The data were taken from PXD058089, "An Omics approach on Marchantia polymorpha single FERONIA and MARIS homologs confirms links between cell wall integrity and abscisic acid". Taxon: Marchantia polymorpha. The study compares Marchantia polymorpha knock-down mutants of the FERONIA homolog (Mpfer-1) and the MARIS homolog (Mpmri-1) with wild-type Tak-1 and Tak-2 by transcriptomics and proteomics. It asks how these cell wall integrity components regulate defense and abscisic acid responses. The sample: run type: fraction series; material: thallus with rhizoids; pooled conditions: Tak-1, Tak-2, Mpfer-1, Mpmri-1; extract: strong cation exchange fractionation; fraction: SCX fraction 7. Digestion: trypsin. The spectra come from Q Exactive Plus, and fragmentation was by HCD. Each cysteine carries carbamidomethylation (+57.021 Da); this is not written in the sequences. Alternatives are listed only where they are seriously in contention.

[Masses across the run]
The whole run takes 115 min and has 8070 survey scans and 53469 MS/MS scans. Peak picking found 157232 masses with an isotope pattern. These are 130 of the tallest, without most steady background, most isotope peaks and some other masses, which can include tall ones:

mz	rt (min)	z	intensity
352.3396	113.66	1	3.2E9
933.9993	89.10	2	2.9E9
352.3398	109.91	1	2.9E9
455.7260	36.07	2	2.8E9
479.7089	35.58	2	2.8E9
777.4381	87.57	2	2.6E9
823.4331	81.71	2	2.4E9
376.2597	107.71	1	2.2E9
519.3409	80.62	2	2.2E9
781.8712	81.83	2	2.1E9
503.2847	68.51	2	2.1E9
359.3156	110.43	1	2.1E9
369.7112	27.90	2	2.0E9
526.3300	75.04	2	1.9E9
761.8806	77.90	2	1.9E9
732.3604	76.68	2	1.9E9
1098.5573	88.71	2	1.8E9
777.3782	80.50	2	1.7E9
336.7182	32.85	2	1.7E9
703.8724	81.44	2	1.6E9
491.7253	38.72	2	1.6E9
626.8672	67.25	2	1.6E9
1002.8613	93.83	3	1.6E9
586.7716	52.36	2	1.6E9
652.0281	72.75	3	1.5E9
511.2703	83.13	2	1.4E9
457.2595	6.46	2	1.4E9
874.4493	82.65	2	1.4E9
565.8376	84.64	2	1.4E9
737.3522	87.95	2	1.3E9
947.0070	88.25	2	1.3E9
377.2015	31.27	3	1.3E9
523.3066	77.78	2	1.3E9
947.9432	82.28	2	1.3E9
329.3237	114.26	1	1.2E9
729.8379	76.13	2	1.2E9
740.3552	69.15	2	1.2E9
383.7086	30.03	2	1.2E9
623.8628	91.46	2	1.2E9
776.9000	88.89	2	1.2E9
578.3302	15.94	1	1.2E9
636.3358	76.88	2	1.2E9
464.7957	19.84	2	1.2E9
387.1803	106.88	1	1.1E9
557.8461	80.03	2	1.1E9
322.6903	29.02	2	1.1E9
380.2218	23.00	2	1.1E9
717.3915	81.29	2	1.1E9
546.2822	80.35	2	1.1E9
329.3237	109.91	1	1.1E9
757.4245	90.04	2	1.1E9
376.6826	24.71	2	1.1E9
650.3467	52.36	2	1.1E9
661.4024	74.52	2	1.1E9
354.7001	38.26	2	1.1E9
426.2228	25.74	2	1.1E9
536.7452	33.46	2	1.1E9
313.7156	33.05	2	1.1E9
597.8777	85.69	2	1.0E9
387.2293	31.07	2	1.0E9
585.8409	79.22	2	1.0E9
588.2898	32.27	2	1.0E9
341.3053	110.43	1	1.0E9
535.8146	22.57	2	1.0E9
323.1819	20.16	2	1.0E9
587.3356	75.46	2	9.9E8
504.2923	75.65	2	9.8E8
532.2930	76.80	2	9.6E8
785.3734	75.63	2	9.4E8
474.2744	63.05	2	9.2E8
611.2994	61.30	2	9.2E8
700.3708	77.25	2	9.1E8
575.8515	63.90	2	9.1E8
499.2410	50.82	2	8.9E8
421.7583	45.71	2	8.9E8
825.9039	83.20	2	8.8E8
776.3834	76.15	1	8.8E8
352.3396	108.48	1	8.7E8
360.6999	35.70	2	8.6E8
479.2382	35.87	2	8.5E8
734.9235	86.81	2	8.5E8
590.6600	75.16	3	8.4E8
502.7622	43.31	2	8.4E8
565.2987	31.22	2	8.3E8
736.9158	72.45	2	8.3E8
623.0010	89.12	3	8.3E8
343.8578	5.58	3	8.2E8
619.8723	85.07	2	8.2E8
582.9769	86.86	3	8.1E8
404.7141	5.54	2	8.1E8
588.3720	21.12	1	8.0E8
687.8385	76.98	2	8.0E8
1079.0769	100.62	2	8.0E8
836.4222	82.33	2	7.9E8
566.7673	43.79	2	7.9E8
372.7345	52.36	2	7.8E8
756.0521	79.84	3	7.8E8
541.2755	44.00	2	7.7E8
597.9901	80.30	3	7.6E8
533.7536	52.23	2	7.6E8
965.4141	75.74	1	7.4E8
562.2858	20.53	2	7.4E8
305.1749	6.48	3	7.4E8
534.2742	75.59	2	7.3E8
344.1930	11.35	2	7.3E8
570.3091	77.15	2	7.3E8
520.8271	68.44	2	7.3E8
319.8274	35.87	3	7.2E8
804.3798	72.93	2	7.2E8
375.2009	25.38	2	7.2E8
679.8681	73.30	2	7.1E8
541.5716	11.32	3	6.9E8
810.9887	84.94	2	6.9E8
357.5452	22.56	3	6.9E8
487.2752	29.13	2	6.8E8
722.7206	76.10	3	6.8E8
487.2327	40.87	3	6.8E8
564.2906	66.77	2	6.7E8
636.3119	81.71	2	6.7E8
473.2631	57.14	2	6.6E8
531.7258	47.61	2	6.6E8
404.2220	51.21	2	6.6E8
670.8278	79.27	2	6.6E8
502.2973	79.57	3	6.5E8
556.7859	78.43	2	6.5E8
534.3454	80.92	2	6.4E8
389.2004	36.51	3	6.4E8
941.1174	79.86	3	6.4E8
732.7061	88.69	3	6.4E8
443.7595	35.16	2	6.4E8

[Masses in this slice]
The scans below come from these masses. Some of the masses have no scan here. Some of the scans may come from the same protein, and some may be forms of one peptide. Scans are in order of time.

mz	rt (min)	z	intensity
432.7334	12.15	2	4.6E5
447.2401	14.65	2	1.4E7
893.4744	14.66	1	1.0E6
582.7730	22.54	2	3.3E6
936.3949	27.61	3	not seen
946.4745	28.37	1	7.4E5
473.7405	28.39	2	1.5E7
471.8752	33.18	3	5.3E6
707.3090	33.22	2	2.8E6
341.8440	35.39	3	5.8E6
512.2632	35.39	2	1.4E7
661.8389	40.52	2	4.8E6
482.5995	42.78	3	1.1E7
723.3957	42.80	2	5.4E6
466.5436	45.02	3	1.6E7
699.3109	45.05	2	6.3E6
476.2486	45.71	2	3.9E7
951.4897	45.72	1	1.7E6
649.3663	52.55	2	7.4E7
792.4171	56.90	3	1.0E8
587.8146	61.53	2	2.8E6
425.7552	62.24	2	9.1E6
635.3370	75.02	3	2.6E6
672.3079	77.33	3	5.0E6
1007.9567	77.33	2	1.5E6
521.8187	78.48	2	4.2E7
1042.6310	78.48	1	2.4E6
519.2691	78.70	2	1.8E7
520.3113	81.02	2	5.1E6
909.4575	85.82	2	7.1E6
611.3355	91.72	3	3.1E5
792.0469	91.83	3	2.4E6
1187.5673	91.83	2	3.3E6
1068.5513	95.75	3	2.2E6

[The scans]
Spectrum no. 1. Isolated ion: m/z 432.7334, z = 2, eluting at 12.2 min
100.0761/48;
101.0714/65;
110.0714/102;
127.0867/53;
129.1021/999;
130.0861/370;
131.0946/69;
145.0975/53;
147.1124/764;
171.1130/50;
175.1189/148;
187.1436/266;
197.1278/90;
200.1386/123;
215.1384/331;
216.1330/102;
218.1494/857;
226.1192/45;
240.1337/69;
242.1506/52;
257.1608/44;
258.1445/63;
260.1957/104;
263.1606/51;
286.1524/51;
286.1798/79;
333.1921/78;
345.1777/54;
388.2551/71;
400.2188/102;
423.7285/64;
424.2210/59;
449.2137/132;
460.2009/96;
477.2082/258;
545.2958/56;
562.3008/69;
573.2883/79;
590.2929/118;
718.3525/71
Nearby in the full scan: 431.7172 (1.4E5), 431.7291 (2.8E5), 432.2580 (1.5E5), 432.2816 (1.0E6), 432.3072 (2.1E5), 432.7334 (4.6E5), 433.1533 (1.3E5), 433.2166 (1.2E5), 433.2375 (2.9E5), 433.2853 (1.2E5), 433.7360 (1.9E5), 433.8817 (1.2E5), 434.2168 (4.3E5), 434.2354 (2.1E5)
Ions assigned:
147.1124	y1
388.2551	y3
263.1606	y4 2+
477.2082	b4
590.2929	b5
718.3525	b6
129.1021	y1-H2O
130.0861	y1-NH3
257.1608	y2-H2O
258.1445	y2-NH3
197.1278	a2
449.2137	a4
562.3008	a5
423.7285	parent-H2O 2+
424.2210	parent-NH3 2+
101.0714	imm(Q)
110.0714	imm(H)
Best hit: [Gln->pyro-Glu]-QLDHLQK (near certain)

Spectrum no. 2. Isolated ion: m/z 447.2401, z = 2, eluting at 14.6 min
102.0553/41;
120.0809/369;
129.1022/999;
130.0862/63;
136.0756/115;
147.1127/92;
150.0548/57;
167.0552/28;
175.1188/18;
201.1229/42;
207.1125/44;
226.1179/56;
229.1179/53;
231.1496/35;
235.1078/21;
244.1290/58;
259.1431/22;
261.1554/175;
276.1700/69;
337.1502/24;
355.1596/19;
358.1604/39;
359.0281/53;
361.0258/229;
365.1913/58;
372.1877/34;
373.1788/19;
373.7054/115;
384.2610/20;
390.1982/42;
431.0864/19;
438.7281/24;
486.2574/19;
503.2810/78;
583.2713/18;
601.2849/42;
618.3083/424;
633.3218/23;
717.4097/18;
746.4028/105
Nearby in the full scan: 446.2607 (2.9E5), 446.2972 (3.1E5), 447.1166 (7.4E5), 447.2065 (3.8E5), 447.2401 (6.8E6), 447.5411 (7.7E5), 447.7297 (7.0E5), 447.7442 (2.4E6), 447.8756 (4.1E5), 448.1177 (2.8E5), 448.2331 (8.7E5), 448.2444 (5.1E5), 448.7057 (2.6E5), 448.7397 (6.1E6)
Ions assigned:
147.1127	y1
261.1554	y2
390.1982	y3
503.2810	y4
618.3083	y5
746.4028	y6
373.7054	y6 2+
276.1700	b2
633.3218	b5
129.1022	y1-H2O
130.0862	y1-NH3
244.1290	y2-NH3
372.1877	y3-H2O
486.2574	y4-NH3
601.2849	y5-NH3
365.1913	y6-NH3 2+
259.1431	b2-NH3
438.7281	parent-NH3 2+
201.1229	internal DL-CO
229.1179	internal DL
358.1604	internal DLE
102.0553	imm(E)
120.0809	imm(F)
Best hit: FKDLENK (near certain)

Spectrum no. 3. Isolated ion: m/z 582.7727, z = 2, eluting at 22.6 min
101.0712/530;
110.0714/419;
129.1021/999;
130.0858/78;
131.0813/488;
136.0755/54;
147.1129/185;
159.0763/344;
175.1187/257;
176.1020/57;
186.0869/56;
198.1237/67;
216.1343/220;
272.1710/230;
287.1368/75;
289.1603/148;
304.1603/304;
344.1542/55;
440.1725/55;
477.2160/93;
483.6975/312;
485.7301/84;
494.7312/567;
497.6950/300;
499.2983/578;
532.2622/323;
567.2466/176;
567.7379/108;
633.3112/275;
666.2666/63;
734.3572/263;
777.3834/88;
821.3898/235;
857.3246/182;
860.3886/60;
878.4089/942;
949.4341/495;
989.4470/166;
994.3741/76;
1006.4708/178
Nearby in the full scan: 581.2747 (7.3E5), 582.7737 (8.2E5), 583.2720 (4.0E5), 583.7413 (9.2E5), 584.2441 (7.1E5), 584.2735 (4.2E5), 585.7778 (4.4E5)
Ions assigned:
175.1187	y1
289.1603	y2
532.2622	y4
633.3112	y5
734.3572	y6
821.3898	y7
878.4089	y8
1006.4708	y9
159.0763	b2
287.1368	b3
344.1542	b4
989.4470	y9-NH3
494.7312	y9-H2O 2+
131.0813	a2
186.0869	internal QG
101.0712	imm(Q)
Best hit: SAQGSTTGWNR (near certain)

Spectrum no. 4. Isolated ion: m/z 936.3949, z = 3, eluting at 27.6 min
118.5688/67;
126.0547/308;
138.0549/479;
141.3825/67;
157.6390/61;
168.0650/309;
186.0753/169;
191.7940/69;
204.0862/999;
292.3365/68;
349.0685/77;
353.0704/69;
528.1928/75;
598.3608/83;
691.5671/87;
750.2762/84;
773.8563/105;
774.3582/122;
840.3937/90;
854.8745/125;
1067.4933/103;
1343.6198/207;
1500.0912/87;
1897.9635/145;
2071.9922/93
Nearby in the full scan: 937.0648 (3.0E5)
Ions assigned: no ion series assigned
Best hit: unknown

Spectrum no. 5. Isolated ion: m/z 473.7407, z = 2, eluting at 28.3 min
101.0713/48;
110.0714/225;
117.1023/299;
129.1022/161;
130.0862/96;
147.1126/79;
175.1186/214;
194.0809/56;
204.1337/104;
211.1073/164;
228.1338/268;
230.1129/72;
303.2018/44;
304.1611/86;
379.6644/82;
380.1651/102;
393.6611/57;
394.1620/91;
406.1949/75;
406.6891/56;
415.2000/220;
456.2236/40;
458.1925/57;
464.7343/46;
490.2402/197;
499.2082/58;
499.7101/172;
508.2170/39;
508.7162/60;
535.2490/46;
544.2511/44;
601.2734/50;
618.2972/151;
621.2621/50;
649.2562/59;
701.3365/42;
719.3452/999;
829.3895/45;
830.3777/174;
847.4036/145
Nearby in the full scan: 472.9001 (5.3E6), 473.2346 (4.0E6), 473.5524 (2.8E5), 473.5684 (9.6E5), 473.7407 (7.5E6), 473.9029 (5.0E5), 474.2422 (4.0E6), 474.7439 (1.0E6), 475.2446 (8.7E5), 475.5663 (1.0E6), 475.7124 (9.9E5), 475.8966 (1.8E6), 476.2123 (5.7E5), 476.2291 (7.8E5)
Ions assigned:
175.1186	y1
304.1611	y2
490.2402	y3
618.2972	y4
719.3452	y5
847.4036	y6
228.1338	b2
601.2734	y4-NH3
701.3365	y5-H2O
829.3895	y6-H2O
830.3777	y6-NH3
415.2000	y6-H2O 2+
211.1073	b2-NH3
464.7343	parent-H2O 2+
230.1129	internal QT
544.2511	internal QTQW
101.0713	imm(Q)
Best hit: VQTQWER (near certain)

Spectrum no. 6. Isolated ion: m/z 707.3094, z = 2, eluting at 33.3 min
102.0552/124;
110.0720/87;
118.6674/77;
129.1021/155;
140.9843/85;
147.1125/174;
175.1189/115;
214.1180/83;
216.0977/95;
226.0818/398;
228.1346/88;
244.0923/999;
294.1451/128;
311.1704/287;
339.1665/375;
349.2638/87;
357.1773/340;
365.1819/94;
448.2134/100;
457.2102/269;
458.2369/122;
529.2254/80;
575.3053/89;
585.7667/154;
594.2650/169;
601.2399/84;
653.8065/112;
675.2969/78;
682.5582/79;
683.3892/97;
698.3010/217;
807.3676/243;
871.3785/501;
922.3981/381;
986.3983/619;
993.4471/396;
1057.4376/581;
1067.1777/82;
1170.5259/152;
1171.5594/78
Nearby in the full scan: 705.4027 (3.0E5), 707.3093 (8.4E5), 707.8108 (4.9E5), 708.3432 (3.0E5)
Ions assigned:
147.1125	y1
457.2102	y3
594.2650	y4
871.3785	y7
986.3983	y8
1057.4376	y9
529.2254	y9 2+
1170.5259	y10
585.7667	y10 2+
244.0923	b2
357.1773	b3
129.1021	y1-H2O
922.3981	y8-CH4SO
993.4471	y9-CH4SO
226.0818	b2-H2O
339.1665	b3-H2O
102.0552	a1
216.0977	a2
698.3010	parent-H2O 2+
228.1346	internal NL
110.0720	imm(H)
Best hit: ENLADGGYHM[Oxidation]YK (near certain)

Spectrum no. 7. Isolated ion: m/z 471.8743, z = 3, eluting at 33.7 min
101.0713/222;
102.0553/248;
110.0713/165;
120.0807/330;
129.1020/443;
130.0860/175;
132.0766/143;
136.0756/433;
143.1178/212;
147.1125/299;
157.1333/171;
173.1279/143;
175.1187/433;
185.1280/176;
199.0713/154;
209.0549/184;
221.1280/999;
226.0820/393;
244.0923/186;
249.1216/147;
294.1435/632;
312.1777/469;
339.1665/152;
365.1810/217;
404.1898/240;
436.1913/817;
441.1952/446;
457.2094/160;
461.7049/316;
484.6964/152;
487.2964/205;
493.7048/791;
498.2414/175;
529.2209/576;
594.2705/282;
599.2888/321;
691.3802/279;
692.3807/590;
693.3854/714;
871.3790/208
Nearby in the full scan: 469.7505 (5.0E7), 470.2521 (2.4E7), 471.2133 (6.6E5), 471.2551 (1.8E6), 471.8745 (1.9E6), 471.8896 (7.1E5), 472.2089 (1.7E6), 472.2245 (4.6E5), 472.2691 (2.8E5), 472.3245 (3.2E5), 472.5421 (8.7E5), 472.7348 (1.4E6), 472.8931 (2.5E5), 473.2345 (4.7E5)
Same neutral mass as scan 6, in a different charge state and at about the same time. Recurring here: that scan's b2, y1, y3, y4, y7 and y9 2+.
Ions assigned:
147.1125	y1
457.2094	y3
594.2705	y4
871.3790	y7
436.1913	y7 2+
493.7048	y8 2+
529.2209	y9 2+
244.0923	b2
129.1020	y1-H2O
130.0860	y1-NH3
404.1898	y7-CH4SO 2+
461.7049	y8-CH4SO 2+
484.6964	y8-H2O 2+
226.0820	b2-H2O
339.1665	b3-H2O
102.0553	a1
110.0713	imm(H)
136.0756	imm(Y)
Best hit: ENLADGGYHM[Oxidation]YK (near certain)

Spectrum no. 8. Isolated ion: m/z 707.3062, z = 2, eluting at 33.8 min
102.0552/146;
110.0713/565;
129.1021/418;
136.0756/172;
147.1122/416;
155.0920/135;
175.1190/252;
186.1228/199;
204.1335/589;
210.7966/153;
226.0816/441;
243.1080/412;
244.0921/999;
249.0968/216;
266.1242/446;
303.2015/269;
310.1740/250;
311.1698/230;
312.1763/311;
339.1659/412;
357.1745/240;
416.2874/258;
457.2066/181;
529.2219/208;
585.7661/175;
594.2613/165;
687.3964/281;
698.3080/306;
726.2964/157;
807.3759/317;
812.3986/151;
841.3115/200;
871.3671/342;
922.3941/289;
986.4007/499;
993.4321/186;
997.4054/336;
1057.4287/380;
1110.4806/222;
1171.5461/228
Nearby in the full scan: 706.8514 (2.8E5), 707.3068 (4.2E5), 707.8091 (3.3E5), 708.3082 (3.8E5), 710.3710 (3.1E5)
Same neutral mass as scan 7, in a different charge state and at about the same time. The peaks in common include scan 7's b2, y1, y3, y4, y7 and y9 2+.
Ions assigned:
147.1122	y1
310.1740	y2
457.2066	y3
594.2613	y4
871.3671	y7
986.4007	y8
1057.4287	y9
529.2219	y9 2+
585.7661	y10 2+
244.0921	b2
357.1745	b3
129.1021	y1-H2O
807.3759	y7-CH4SO
922.3941	y8-CH4SO
993.4321	y9-CH4SO
226.0816	b2-H2O
339.1659	b3-H2O
102.0552	a1
698.3080	parent-H2O 2+
110.0713	imm(H)
136.0756	imm(Y)
Best hit: ENLADGGYHM[Oxidation]YK (near certain)

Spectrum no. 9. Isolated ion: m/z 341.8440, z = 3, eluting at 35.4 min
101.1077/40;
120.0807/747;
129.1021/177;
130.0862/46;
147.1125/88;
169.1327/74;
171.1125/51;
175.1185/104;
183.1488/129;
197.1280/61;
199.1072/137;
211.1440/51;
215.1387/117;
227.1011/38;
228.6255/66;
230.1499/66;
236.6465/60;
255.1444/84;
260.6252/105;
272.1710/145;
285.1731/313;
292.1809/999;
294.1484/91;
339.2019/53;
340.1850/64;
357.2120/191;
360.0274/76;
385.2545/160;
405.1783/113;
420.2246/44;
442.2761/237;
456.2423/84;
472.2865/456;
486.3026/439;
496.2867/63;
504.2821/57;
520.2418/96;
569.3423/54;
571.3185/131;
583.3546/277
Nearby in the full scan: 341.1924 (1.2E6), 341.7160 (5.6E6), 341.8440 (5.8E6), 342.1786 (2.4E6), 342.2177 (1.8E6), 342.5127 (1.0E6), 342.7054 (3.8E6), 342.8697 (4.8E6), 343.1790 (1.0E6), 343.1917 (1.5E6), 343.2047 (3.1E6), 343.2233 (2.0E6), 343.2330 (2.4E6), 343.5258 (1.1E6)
Ions assigned:
147.1125	y1
294.1484	y2
520.2418	y4
260.6252	y4 2+
357.2120	b3
504.2821	b4
129.1021	y1-H2O
130.0862	y1-NH3
230.1499	y2-CH4SO
405.1783	y3-H2O
456.2423	y4-CH4SO
228.6255	y4-CH4SO 2+
339.2019	b3-H2O
340.1850	b3-NH3
101.1077	a1
120.0807	imm(F)
Best hit: KLDFPEM[Oxidation]K (near certain)

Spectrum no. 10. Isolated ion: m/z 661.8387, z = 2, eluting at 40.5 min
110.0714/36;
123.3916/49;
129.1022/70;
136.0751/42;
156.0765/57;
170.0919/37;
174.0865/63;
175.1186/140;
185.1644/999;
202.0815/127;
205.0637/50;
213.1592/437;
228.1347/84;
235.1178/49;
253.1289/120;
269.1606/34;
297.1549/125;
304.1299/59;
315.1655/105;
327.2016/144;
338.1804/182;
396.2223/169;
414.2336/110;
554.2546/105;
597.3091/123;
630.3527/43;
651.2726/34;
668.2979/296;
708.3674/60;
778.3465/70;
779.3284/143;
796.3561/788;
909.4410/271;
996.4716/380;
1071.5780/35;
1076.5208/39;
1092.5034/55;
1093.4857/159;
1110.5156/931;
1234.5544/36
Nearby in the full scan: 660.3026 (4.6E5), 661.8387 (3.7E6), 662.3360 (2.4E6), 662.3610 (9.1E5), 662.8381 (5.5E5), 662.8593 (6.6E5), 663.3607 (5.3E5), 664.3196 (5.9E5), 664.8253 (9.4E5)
Ions assigned:
175.1186	y1
338.1804	y2
554.2546	y4
668.2979	y5
796.3561	y6
909.4410	y7
996.4716	y8
1110.5156	y9
213.1592	b2
327.2016	b3
414.2336	b4
651.2726	y5-NH3
778.3465	y6-H2O
779.3284	y6-NH3
1092.5034	y9-H2O
1093.4857	y9-NH3
396.2223	b4-H2O
185.1644	a2
174.0865	internal NS-CO
202.0815	internal NS
228.1347	internal IN
297.1549	internal INS-H2O
315.1655	internal INS
136.0751	imm(Y)
Best hit: VINSIQNSEYR (near certain)

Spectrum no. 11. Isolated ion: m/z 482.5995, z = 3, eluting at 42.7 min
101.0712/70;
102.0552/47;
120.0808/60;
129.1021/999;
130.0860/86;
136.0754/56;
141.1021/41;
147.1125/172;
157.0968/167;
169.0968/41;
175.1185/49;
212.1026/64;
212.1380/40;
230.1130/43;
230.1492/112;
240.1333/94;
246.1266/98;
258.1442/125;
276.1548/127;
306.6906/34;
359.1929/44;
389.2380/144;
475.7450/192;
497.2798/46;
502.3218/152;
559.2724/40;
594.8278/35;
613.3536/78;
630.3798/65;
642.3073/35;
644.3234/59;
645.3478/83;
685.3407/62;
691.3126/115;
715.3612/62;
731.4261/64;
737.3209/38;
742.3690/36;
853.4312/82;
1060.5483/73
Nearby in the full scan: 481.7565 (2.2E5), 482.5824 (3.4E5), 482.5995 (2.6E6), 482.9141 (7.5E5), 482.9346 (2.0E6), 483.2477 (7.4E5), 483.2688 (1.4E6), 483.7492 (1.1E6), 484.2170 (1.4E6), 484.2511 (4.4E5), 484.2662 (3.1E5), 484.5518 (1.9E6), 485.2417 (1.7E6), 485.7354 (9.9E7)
Ions assigned:
147.1125	y1
276.1548	y2
389.2380	y3
502.3218	y4
630.3798	y5
731.4261	y6
1060.5483	y9
594.8278	y10 2+
645.3478	y11 2+
157.0968	b2
258.1442	b3
644.3234	b6
715.3612	b7
130.0860	y1-NH3
613.3536	y5-NH3
306.6906	y5-H2O 2+
240.1333	b3-H2O
129.1021	a2
230.1492	a3
212.1026	internal TQ-H2O
230.1130	internal TQ
359.1929	internal TKE
101.0712	imm(Q)
102.0552	imm(E)
Best hit: GVTKEEATQIIEK (near certain)

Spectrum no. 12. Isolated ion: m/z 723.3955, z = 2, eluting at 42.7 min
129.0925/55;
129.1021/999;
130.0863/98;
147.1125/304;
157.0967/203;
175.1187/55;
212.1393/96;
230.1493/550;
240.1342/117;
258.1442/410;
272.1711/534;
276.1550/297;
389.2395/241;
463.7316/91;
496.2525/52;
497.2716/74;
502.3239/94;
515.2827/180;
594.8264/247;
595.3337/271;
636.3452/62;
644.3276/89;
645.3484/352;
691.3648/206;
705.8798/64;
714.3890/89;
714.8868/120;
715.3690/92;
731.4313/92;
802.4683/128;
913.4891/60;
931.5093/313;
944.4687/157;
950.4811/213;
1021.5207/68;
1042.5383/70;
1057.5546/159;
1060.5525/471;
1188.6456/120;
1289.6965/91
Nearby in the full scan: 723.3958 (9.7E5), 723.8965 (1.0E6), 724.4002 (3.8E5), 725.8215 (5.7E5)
Same neutral mass as scan 11, at another charge and at about the same time. The peaks in common include that scan's y1, y2, y3, y4, y6, y9, y10 2+ and y11 2+.
Ions assigned:
147.1125	y1
276.1550	y2
389.2395	y3
502.3239	y4
731.4313	y6
802.4683	y7
931.5093	y8
1060.5525	y9
1188.6456	y10
594.8264	y10 2+
1289.6965	y11
645.3484	y11 2+
157.0967	b2
258.1442	b3
515.2827	b5
644.3276	b6
715.3690	b7
944.4687	b9
1057.5546	b10
130.0863	y1-NH3
913.4891	y8-H2O
1042.5383	y9-H2O
636.3452	y11-H2O 2+
240.1342	b3-H2O
497.2716	b5-H2O
463.7316	b9-H2O 2+
129.1021	a2
230.1493	a3
714.3890	parent-H2O 2+
714.8868	parent-NH3 2+
595.3337	y10 2+ isotope
Best hit: GVTKEEATQIIEK (near certain)

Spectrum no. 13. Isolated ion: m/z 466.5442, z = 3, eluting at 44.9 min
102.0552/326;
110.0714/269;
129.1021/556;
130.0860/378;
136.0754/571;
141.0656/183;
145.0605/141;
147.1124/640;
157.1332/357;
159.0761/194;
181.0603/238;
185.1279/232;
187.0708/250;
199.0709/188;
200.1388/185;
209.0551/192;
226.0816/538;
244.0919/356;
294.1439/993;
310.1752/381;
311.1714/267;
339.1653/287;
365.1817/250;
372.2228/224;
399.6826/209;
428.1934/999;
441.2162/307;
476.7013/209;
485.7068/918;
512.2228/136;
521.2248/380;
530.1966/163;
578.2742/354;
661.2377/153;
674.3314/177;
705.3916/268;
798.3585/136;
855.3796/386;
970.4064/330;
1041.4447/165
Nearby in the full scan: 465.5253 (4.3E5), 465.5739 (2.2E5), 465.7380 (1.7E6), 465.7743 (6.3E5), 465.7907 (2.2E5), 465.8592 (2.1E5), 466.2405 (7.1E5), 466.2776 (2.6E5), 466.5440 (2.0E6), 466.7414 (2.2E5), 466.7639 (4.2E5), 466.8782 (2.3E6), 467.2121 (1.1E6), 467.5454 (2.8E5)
Compared with scan 8, the neutral mass is about 15.99 Da lighter. Shared peaks include that scan's b2, y1 and y2. Moved by the same mass: scan 8's y3 to 441.2162, y4 to 578.2742, y7 to 855.3796, y8 to 970.4064, y9 to 1041.4447.
Ions assigned:
147.1124	y1
310.1752	y2
441.2162	y3
578.2742	y4
798.3585	y6
399.6826	y6 2+
855.3796	y7
428.1934	y7 2+
970.4064	y8
485.7068	y8 2+
1041.4447	y9
521.2248	y9 2+
244.0919	b2
129.1021	y1-H2O
130.0860	y1-NH3
476.7013	y8-H2O 2+
512.2228	y9-H2O 2+
226.0816	b2-H2O
339.1653	b3-H2O
102.0552	a1
157.1332	internal LA-CO
159.0761	internal AD-CO
185.1279	internal LA
187.0708	internal AD
110.0714	imm(H)
136.0754	imm(Y)
Best hit: ENLADGGYHMYK (near certain)

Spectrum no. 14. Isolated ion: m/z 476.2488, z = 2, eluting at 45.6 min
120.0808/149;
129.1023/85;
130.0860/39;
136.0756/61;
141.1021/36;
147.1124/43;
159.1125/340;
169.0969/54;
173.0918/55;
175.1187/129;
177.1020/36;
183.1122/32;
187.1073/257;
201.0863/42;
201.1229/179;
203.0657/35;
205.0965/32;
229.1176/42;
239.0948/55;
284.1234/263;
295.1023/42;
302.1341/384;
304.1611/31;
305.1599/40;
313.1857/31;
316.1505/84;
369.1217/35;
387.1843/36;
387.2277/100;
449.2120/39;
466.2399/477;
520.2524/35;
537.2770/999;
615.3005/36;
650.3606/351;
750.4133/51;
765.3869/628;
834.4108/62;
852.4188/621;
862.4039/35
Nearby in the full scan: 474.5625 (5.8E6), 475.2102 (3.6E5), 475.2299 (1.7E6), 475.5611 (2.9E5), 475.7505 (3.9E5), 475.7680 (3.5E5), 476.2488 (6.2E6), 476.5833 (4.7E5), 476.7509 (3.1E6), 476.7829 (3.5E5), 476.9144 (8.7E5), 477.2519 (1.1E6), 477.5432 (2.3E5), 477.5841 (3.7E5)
Ions assigned:
175.1187	y1
466.2399	y4
537.2770	y5
650.3606	y6
765.3869	y7
852.4188	y8
187.1073	b2
302.1341	b3
305.1599	y2-NH3
449.2120	y4-NH3
520.2524	y5-NH3
834.4108	y8-H2O
169.0969	b2-H2O
284.1234	b3-H2O
159.1125	a2
201.1229	internal DI-CO
203.0657	internal SD
229.1176	internal DI
316.1505	internal SDI
387.1843	internal SDIA
120.0808	imm(F)
Best hit: VSDIAGSFR (near certain)

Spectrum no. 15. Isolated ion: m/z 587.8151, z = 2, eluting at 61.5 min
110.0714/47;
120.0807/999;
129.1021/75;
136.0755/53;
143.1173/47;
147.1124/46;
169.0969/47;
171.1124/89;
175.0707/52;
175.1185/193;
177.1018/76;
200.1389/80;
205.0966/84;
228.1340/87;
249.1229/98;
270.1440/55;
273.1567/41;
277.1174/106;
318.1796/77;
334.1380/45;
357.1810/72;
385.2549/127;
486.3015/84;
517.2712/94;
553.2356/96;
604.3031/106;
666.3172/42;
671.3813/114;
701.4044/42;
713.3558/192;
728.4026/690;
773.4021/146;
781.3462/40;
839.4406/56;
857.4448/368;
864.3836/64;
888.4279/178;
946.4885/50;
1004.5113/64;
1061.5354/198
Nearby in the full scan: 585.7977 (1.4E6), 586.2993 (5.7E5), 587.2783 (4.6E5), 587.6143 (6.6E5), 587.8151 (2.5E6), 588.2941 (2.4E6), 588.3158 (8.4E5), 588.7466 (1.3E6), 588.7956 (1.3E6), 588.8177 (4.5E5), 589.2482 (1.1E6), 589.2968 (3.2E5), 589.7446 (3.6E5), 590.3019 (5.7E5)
Ions assigned:
175.1185	y1
385.2549	y3
486.3015	y4
671.3813	y6
728.4026	y7
857.4448	y8
1004.5113	y9
1061.5354	y10
171.1124	b2
318.1796	b3
839.4406	y8-H2O
143.1173	a2
177.1018	internal GF-CO
205.0966	internal GF
249.1229	internal FE-CO
277.1174	internal FE
334.1380	internal GFE
120.0807	imm(F)
Best hit: LGFEGGQTPLR (near certain)

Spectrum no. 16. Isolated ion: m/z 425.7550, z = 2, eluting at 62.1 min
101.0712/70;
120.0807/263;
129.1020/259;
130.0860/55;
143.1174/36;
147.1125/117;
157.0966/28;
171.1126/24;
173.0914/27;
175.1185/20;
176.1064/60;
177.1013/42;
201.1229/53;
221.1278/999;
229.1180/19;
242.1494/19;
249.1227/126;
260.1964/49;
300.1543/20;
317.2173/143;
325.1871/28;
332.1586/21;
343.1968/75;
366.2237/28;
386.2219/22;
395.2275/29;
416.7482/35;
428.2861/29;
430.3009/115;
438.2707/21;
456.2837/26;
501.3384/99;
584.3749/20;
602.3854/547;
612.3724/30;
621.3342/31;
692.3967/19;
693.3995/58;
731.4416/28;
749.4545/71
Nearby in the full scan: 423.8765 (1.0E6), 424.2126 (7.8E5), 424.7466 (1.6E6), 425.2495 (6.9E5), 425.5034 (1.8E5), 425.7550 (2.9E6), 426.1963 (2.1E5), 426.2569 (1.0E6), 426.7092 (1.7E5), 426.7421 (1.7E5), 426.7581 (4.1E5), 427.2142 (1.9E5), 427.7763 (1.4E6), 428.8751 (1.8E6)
Ions assigned:
147.1125	y1
260.1964	y2
317.2173	y3
430.3009	y4
501.3384	y5
602.3854	y6
749.4545	y7
249.1227	b2
129.1020	y1-H2O
130.0860	y1-NH3
584.3749	y6-H2O
731.4416	y7-H2O
366.2237	y7-H2O 2+
332.1586	b3-H2O
221.1278	a2
416.7482	parent-H2O 2+
143.1174	internal LG-CO
171.1126	internal LG
173.0914	internal TA
242.1494	internal ALG
343.1968	internal TALG
120.0807	imm(F)
Best hit: TFTALGLK (near certain)

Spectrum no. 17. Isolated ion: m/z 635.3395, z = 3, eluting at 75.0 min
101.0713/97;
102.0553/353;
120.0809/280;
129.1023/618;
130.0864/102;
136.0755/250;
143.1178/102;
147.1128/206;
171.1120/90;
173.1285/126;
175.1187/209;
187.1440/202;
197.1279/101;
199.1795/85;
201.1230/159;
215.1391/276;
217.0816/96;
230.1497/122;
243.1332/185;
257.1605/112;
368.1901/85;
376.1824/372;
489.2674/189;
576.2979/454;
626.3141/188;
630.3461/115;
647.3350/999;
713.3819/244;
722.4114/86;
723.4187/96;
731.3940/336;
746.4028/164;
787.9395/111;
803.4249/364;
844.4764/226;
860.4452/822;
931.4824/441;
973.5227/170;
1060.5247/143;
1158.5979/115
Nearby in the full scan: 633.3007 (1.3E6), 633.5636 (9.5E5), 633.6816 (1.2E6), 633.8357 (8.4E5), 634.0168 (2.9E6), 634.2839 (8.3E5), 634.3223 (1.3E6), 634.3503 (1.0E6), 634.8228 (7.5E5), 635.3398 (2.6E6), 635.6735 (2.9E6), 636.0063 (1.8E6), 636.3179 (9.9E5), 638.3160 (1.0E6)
Ions assigned:
147.1128	y1
376.1824	y4
489.2674	y5
576.2979	y6
647.3350	y7
746.4028	y8
803.4249	y9
860.4452	y10
931.4824	y11
1060.5247	y12
230.1497	b2
630.3461	b6
731.3940	b7
844.4764	b8
973.5227	b9
1158.5979	b12
129.1023	y1-H2O
130.0864	y1-NH3
713.3819	b7-H2O
143.1178	internal VA-CO
171.1120	internal VA
173.1285	internal SL-CO
187.1440	internal TL-CO
197.1279	internal TL-H2O
201.1230	internal SL
215.1391	internal TL
217.0816	internal SE
243.1332	internal EL
102.0553	imm(E)
Best hit: TKSELATLEAGGVASLGGDK (near certain)

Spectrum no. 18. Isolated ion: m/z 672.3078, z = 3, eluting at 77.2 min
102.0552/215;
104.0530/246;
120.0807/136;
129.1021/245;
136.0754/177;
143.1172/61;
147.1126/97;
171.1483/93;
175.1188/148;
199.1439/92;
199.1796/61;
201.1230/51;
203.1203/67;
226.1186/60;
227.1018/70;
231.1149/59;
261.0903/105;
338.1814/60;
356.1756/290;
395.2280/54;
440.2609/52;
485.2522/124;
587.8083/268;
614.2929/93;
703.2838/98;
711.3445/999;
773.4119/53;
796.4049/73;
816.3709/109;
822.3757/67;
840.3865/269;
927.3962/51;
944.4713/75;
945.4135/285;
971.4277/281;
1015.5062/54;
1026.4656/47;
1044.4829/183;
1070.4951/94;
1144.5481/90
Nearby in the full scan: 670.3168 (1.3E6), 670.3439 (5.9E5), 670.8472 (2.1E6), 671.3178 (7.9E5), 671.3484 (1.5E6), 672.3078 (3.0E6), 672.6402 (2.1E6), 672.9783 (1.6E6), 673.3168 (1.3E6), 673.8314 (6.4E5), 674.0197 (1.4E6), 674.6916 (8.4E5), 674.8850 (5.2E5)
Ions assigned:
175.1188	y1
338.1814	y2
485.2522	y3
614.2929	y4
711.3445	y5
356.1756	y5 2+
840.3865	y6
971.4277	y7
1070.4951	y8
703.2838	b6
816.3709	b7
945.4135	b8
1044.4829	b9
822.3757	y6-H2O
927.3962	b8-H2O
1026.4656	b9-H2O
203.1203	internal VM-CO
227.1018	internal EP
231.1149	internal VM
261.0903	internal ME
102.0552	imm(E)
104.0530	imm(M)
120.0807	imm(F)
136.0754	imm(Y)
Best hit: SKENDELEVMEPEFYR (near certain)

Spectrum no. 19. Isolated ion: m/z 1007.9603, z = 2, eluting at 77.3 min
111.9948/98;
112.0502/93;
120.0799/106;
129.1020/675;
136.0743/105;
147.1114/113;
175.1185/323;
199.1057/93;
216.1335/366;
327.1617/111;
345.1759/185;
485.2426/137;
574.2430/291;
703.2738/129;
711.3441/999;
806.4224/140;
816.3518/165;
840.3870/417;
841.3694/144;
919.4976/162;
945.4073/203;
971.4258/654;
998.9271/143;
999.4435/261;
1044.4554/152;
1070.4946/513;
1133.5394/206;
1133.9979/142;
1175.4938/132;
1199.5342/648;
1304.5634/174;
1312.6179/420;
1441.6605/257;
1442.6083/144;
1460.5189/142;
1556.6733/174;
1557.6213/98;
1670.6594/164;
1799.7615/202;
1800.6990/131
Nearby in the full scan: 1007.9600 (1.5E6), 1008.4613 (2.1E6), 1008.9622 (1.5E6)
Same neutral mass as scan 18, at another charge and at about the same time. The peaks in common include that scan's b8, y1, y5, y6, y7 and y8.
Ions assigned:
175.1185	y1
711.3441	y5
840.3870	y6
971.4258	y7
1070.4946	y8
1199.5342	y9
1312.6179	y10
1441.6605	y11
1799.7615	y14
216.1335	b2
345.1759	b3
574.2430	b5
945.4073	b8
1304.5634	b11
199.1057	b2-NH3
327.1617	b3-H2O
999.4435	parent-NH3 2+
120.0799	imm(F)
136.0743	imm(Y)
Best hit: SKENDELEVMEPEFYR (near certain)

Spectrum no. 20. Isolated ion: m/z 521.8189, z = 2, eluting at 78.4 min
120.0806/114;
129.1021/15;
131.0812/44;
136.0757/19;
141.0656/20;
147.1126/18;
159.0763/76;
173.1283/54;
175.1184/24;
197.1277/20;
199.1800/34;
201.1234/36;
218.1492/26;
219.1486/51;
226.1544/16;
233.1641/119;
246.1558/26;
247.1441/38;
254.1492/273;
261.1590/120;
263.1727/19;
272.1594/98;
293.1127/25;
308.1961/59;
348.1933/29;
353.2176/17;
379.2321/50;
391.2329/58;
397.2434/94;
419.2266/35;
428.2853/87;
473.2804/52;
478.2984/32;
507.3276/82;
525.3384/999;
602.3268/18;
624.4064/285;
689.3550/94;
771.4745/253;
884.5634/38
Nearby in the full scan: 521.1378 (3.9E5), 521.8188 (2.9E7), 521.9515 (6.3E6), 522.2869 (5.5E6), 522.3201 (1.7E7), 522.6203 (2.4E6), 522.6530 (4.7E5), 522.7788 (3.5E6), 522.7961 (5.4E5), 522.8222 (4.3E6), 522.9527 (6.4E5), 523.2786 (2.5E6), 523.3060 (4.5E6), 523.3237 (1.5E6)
Ions assigned:
147.1126	y1
218.1492	y2
428.2853	y4
525.3384	y5
263.1727	y5 2+
624.4064	y6
771.4745	y7
884.5634	y8
159.0763	b2
272.1594	b3
419.2266	b4
129.1021	y1-H2O
201.1234	y2-NH3
141.0656	b2-H2O
254.1492	b3-H2O
131.0812	a2
391.2329	a4
197.1277	internal VP
219.1486	internal FV-CO
233.1641	internal LF-CO
247.1441	internal FV
261.1590	internal LF
308.1961	internal PPL
348.1933	internal SLF
379.2321	internal PPLA
120.0806	imm(F)
Best hit: ASLFVPPLAK (near certain)

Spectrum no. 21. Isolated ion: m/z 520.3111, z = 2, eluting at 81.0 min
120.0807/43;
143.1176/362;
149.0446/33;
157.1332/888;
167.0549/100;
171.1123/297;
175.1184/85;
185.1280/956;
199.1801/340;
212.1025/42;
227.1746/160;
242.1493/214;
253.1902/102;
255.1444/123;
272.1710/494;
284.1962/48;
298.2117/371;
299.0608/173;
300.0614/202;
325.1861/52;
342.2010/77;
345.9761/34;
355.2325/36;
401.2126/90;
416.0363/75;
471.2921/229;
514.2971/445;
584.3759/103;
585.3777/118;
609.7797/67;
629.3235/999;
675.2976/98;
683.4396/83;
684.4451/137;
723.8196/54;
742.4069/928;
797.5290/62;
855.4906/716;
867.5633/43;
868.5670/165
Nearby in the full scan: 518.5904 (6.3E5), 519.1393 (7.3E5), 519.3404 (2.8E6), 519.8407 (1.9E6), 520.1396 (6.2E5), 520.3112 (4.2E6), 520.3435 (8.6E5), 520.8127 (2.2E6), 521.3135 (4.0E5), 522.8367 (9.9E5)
Ions assigned:
175.1184	y1
272.1710	y2
401.2126	y3
514.2971	y4
629.3235	y5
742.4069	y6
855.4906	y7
185.1280	b2
298.2117	b3
255.1444	y2-NH3
157.1332	a2
199.1801	internal LL-CO
227.1746	internal LL
342.2010	internal LLD
Best hit: ALLLDLEPR (near certain)
Looks chimeric with: AVALVLPNLK (2+), giving b2 171.1123, b3 242.1493, b4 355.2325, y4 471.2921, y5 584.3759, y6 683.4396, y8 867.5633

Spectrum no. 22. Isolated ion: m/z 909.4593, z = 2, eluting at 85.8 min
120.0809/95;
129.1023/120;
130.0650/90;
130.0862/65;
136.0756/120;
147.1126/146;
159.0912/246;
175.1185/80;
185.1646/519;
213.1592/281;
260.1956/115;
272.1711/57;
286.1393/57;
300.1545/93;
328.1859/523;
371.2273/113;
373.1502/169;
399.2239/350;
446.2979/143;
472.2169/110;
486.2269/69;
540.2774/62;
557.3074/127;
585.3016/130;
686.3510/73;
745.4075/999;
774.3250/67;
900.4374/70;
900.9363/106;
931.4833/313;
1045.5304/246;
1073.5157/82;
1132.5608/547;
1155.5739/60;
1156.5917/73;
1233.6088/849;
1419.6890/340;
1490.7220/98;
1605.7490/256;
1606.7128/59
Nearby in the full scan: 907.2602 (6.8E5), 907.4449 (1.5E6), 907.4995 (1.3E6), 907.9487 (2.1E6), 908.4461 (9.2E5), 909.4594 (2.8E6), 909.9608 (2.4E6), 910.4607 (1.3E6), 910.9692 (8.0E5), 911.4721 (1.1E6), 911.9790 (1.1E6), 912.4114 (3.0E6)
Ions assigned:
147.1126	y1
260.1956	y2
446.2979	y4
745.4075	y7
931.4833	y8
1045.5304	y9
1132.5608	y10
1233.6088	y11
1419.6890	y12
1490.7220	y13
1605.7490	y14
213.1592	b2
328.1859	b3
399.2239	b4
585.3016	b5
686.3510	b6
129.1023	y1-H2O
130.0862	y1-NH3
185.1646	a2
371.2273	a4
557.3074	a5
900.9363	parent-NH3 2+
300.1545	internal IDA
373.1502	internal DAW
159.0912	imm(W)
Best hit: VIDAWTSNWPSDSVLK (near certain)

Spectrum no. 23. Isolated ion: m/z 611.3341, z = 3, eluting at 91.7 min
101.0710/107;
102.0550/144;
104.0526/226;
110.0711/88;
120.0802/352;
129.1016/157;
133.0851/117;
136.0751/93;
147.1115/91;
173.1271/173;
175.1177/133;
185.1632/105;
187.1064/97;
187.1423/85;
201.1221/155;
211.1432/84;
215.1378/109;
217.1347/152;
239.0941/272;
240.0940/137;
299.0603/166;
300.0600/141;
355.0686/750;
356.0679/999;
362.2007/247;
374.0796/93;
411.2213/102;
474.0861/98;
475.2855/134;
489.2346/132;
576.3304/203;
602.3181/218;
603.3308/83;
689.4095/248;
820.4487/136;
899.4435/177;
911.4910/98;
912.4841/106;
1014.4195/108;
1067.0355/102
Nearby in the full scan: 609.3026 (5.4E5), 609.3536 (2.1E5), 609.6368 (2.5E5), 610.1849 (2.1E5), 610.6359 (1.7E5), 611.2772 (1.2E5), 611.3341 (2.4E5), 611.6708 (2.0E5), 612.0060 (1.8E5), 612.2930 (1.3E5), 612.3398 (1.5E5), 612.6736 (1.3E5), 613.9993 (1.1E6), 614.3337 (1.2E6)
Ions assigned:
147.1115	y1
362.2007	y3
475.2855	y4
576.3304	y5
689.4095	y6
820.4487	y7
489.2346	b4
602.3181	b5
899.4435	b8
129.1016	y1-H2O
185.1632	a2
411.2213	internal EIPA
101.0710	imm(Q)
102.0550	imm(E)
104.0526	imm(M)
Best hit: VIM[Oxidation]EIPAELMITISQK (near certain)

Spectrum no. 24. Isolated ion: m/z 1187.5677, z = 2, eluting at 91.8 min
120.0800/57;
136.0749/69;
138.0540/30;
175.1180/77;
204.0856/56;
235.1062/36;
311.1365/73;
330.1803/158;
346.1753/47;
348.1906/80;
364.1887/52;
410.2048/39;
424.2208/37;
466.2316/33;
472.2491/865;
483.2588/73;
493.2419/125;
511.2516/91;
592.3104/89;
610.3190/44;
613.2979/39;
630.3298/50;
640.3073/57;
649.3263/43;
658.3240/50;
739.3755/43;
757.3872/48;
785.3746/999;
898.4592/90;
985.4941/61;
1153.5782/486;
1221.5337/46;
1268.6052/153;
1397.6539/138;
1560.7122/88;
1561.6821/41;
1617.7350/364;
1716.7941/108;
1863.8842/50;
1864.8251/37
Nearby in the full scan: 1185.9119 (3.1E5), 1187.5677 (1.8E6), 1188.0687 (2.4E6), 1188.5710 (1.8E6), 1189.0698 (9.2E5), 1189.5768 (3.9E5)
Ions assigned:
175.1180	y1
472.2491	y4
785.3746	y7
898.4592	y8
985.4941	y9
1153.5782	y11
1268.6052	y12
1397.6539	y13
1560.7122	y14
1617.7350	y15
1716.7941	y16
1863.8842	y17
235.1062	b2
348.1906	b3
511.2516	b4
658.3240	b5
757.3872	b6
1221.5337	b10
330.1803	b3-H2O
493.2419	b4-H2O
640.3073	b5-H2O
739.3755	b6-H2O
483.2588	a4
630.3298	a5
311.1365	internal YF
410.2048	internal YFV
424.2208	internal LYF
120.0800	imm(F)
136.0749	imm(Y)
Best hit: FSLYFVGYEDPASIPTDPAER (near certain)

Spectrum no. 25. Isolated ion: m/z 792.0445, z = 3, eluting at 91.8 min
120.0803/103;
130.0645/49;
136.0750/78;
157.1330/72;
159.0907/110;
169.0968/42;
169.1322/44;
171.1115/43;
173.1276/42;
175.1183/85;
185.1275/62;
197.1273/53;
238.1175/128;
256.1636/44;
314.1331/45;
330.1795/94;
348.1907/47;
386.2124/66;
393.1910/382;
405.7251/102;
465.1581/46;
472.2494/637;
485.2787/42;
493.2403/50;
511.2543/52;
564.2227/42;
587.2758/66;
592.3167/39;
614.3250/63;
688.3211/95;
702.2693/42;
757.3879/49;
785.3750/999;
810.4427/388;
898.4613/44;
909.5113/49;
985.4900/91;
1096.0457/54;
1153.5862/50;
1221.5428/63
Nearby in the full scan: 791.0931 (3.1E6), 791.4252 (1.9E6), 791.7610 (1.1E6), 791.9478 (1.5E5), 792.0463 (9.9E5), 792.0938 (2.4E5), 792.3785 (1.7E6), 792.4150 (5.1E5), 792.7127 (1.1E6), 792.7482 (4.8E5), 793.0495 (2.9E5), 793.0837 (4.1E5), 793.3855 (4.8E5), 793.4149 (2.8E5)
The same neutral mass as scan 24, at another charge and at about the same time. Shared peaks include that scan's b6, b10, y1, y4, y7, y8, y9 and y11.
Ions assigned:
175.1183	y1
472.2494	y4
587.2758	y5
688.3211	y6
785.3750	y7
393.1910	y7 2+
898.4613	y8
985.4900	y9
1153.5862	y11
348.1907	b3
511.2543	b4
757.3879	b6
1221.5428	b10
330.1795	b3-H2O
493.2403	b4-H2O
169.0968	internal PA
314.1331	internal PTD
465.1581	internal GYED
120.0803	imm(F)
136.0750	imm(Y)
Best hit: FSLYFVGYEDPASIPTDPAER (near certain)

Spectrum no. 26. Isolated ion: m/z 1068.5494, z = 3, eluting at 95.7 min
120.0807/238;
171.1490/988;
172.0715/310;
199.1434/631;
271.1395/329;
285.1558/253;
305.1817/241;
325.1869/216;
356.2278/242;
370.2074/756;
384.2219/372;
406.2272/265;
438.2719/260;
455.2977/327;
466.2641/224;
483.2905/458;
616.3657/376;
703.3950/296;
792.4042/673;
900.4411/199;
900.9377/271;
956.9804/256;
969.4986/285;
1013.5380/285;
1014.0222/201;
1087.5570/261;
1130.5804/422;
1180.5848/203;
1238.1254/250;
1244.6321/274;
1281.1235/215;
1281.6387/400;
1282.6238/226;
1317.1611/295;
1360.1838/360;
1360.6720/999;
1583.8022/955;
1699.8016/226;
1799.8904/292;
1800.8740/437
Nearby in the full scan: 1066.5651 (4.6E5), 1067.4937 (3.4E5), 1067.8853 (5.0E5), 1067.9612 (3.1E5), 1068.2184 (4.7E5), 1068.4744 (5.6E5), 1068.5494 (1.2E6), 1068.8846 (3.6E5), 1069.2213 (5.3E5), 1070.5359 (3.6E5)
Ions assigned:
305.1817	y3
406.2272	y4
616.3657	y6
703.3950	y7
969.4986	y9
1244.6321	y11
1583.8022	y14
792.4042	y14 2+
1799.8904	y16
900.4411	y16 2+
956.9804	y17 2+
1013.5380	y18 2+
1130.5804	y20 2+
1281.1235	y23 2+
1360.1838	y25 2+
199.1434	b2
370.2074	b4
483.2905	b5
466.2641	b5-NH3
171.1490	a2
455.2977	a5
172.0715	internal GN
271.1395	internal VGN
285.1558	internal GNI
384.2219	internal VGNI
120.0807	imm(F)
900.9377	y16 2+ isotope
Best hit: VVGNISASDVSFLLTDPEIFQHESPLTTGK as its M+2 isotope (near certain)

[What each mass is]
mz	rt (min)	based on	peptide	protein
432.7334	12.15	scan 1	[Gln->pyro-Glu]-QLDHLQK	rps2
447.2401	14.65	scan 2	FKDLENK	rps2
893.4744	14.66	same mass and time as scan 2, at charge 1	FKDLENK	rps2
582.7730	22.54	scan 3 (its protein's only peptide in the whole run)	SAQGSTTGWNR	Endonuclease I (A0A176W0V0) (rests on one peptide)
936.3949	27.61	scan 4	unknown	-
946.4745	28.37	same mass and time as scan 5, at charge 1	VQTQWER	CBS domain-containing protein (A0A176WH12)
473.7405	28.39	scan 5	VQTQWER	CBS domain-containing protein (A0A176WH12)
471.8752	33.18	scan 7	ENLADGGYHM[Oxidation]YK	Uncharacterized protein (A0A176WFB2)
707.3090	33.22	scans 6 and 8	ENLADGGYHM[Oxidation]YK	Uncharacterized protein (A0A176WFB2)
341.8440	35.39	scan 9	KLDFPEM[Oxidation]K	Lactoylglutathione lyase (A0AAF6AQL1)
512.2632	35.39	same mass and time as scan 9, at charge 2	KLDFPEM[Oxidation]K	Lactoylglutathione lyase (A0AAF6AQL1)
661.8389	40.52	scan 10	VINSIQNSEYR	Tubulin gamma chain (A0A176WLS3)
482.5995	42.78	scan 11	GVTKEEATQIIEK	Ribosomal protein L7/L12 C-terminal domain-containing protein (A0A176W557)
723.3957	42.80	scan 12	GVTKEEATQIIEK	Ribosomal protein L7/L12 C-terminal domain-containing protein (A0A176W557)
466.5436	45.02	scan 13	ENLADGGYHMYK	Uncharacterized protein (A0A176WFB2)
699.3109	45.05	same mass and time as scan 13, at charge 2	ENLADGGYHMYK	Uncharacterized protein (A0A176WFB2)
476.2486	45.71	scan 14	VSDIAGSFR	CBS domain-containing protein (A0A176WH12)
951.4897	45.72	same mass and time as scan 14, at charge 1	VSDIAGSFR	CBS domain-containing protein (A0A176WH12)
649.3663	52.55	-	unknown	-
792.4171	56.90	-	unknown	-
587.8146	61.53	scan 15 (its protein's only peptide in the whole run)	LGFEGGQTPLR	Large ribosomal subunit protein uL15/eL18 domain-containing protein (A0A176WFP4) (rests on one peptide)
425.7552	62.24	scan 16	TFTALGLK	Ribosomal protein L7/L12 C-terminal domain-containing protein (A0A176W557)
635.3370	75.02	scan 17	TKSELATLEAGGVASLGGDK	CBS domain-containing protein (A0A176WH12)
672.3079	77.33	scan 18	SKENDELEVMEPEFYR	SET domain-containing protein (A0AAF6BY81)
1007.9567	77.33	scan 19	SKENDELEVMEPEFYR	SET domain-containing protein (A0AAF6BY81)
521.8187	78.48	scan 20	ASLFVPPLAK	Uncharacterized protein (A0A176WFB2)
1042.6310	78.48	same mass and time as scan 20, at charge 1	ASLFVPPLAK	Uncharacterized protein (A0A176WFB2)
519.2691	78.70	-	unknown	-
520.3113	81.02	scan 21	ALLLDLEPR	Tubulin gamma chain (A0A176WLS3)
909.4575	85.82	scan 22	VIDAWTSNWPSDSVLK	SET domain-containing protein (A0AAF6BY81)
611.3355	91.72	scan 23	VIM[Oxidation]EIPAELMITISQK	SET domain-containing protein (A0AAF6BY81)
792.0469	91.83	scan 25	FSLYFVGYEDPASIPTDPAER	Lactoylglutathione lyase (A0AAF6AQL1)
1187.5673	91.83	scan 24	FSLYFVGYEDPASIPTDPAER	Lactoylglutathione lyase (A0AAF6AQL1)
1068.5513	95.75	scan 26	VVGNISASDVSFLLTDPEIFQHESPLTTGK as its M+2 isotope	CBS domain-containing protein (A0A176WH12)

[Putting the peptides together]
- Scans 1 and 2: 2 peptides of Small ribosomal subunit protein uS2c (rps2, P06354). These scans cover residues 118-124 and 144-150 of its 235 residues.
- Scans 5, 14, 17 and 26: 4 peptides of CBS domain-containing protein (AXG93_2834s1250, A0A176WH12). These scans cover residues 15-21, 115-134, 149-157 and 272-301 of its 399 residues.
- Scans 6, 7, 8, 13 and 20: 2 peptides of Uncharacterized protein (AXG93_1838s1170, A0A176WFB2). These scans cover residues 267-278 and 435-444 of its 480 residues.
- Scans 9, 24 and 25: 2 peptides of Lactoylglutathione lyase (Mp_1g15780, A0AAF6AQL1). These scans cover residues 121-149 of its 247 residues.
- Scans 10 and 21: 2 peptides of Tubulin gamma chain (AXG93_3891s1020, A0A176WLS3). These scans cover residues 64-83 of its 475 residues.
- Scans 11, 12 and 16: 2 peptides of Ribosomal protein L7/L12 C-terminal domain-containing protein (AXG93_638s1270, A0A176W557). These scans cover residues 299-306 and 322-334 of its 345 residues.
- Scans 18, 19, 22 and 23: 3 peptides of SET domain-containing protein (Mp_7g10810, A0AAF6BY81). These scans cover residues 88-103, 140-155 and 246-261 of its 507 residues.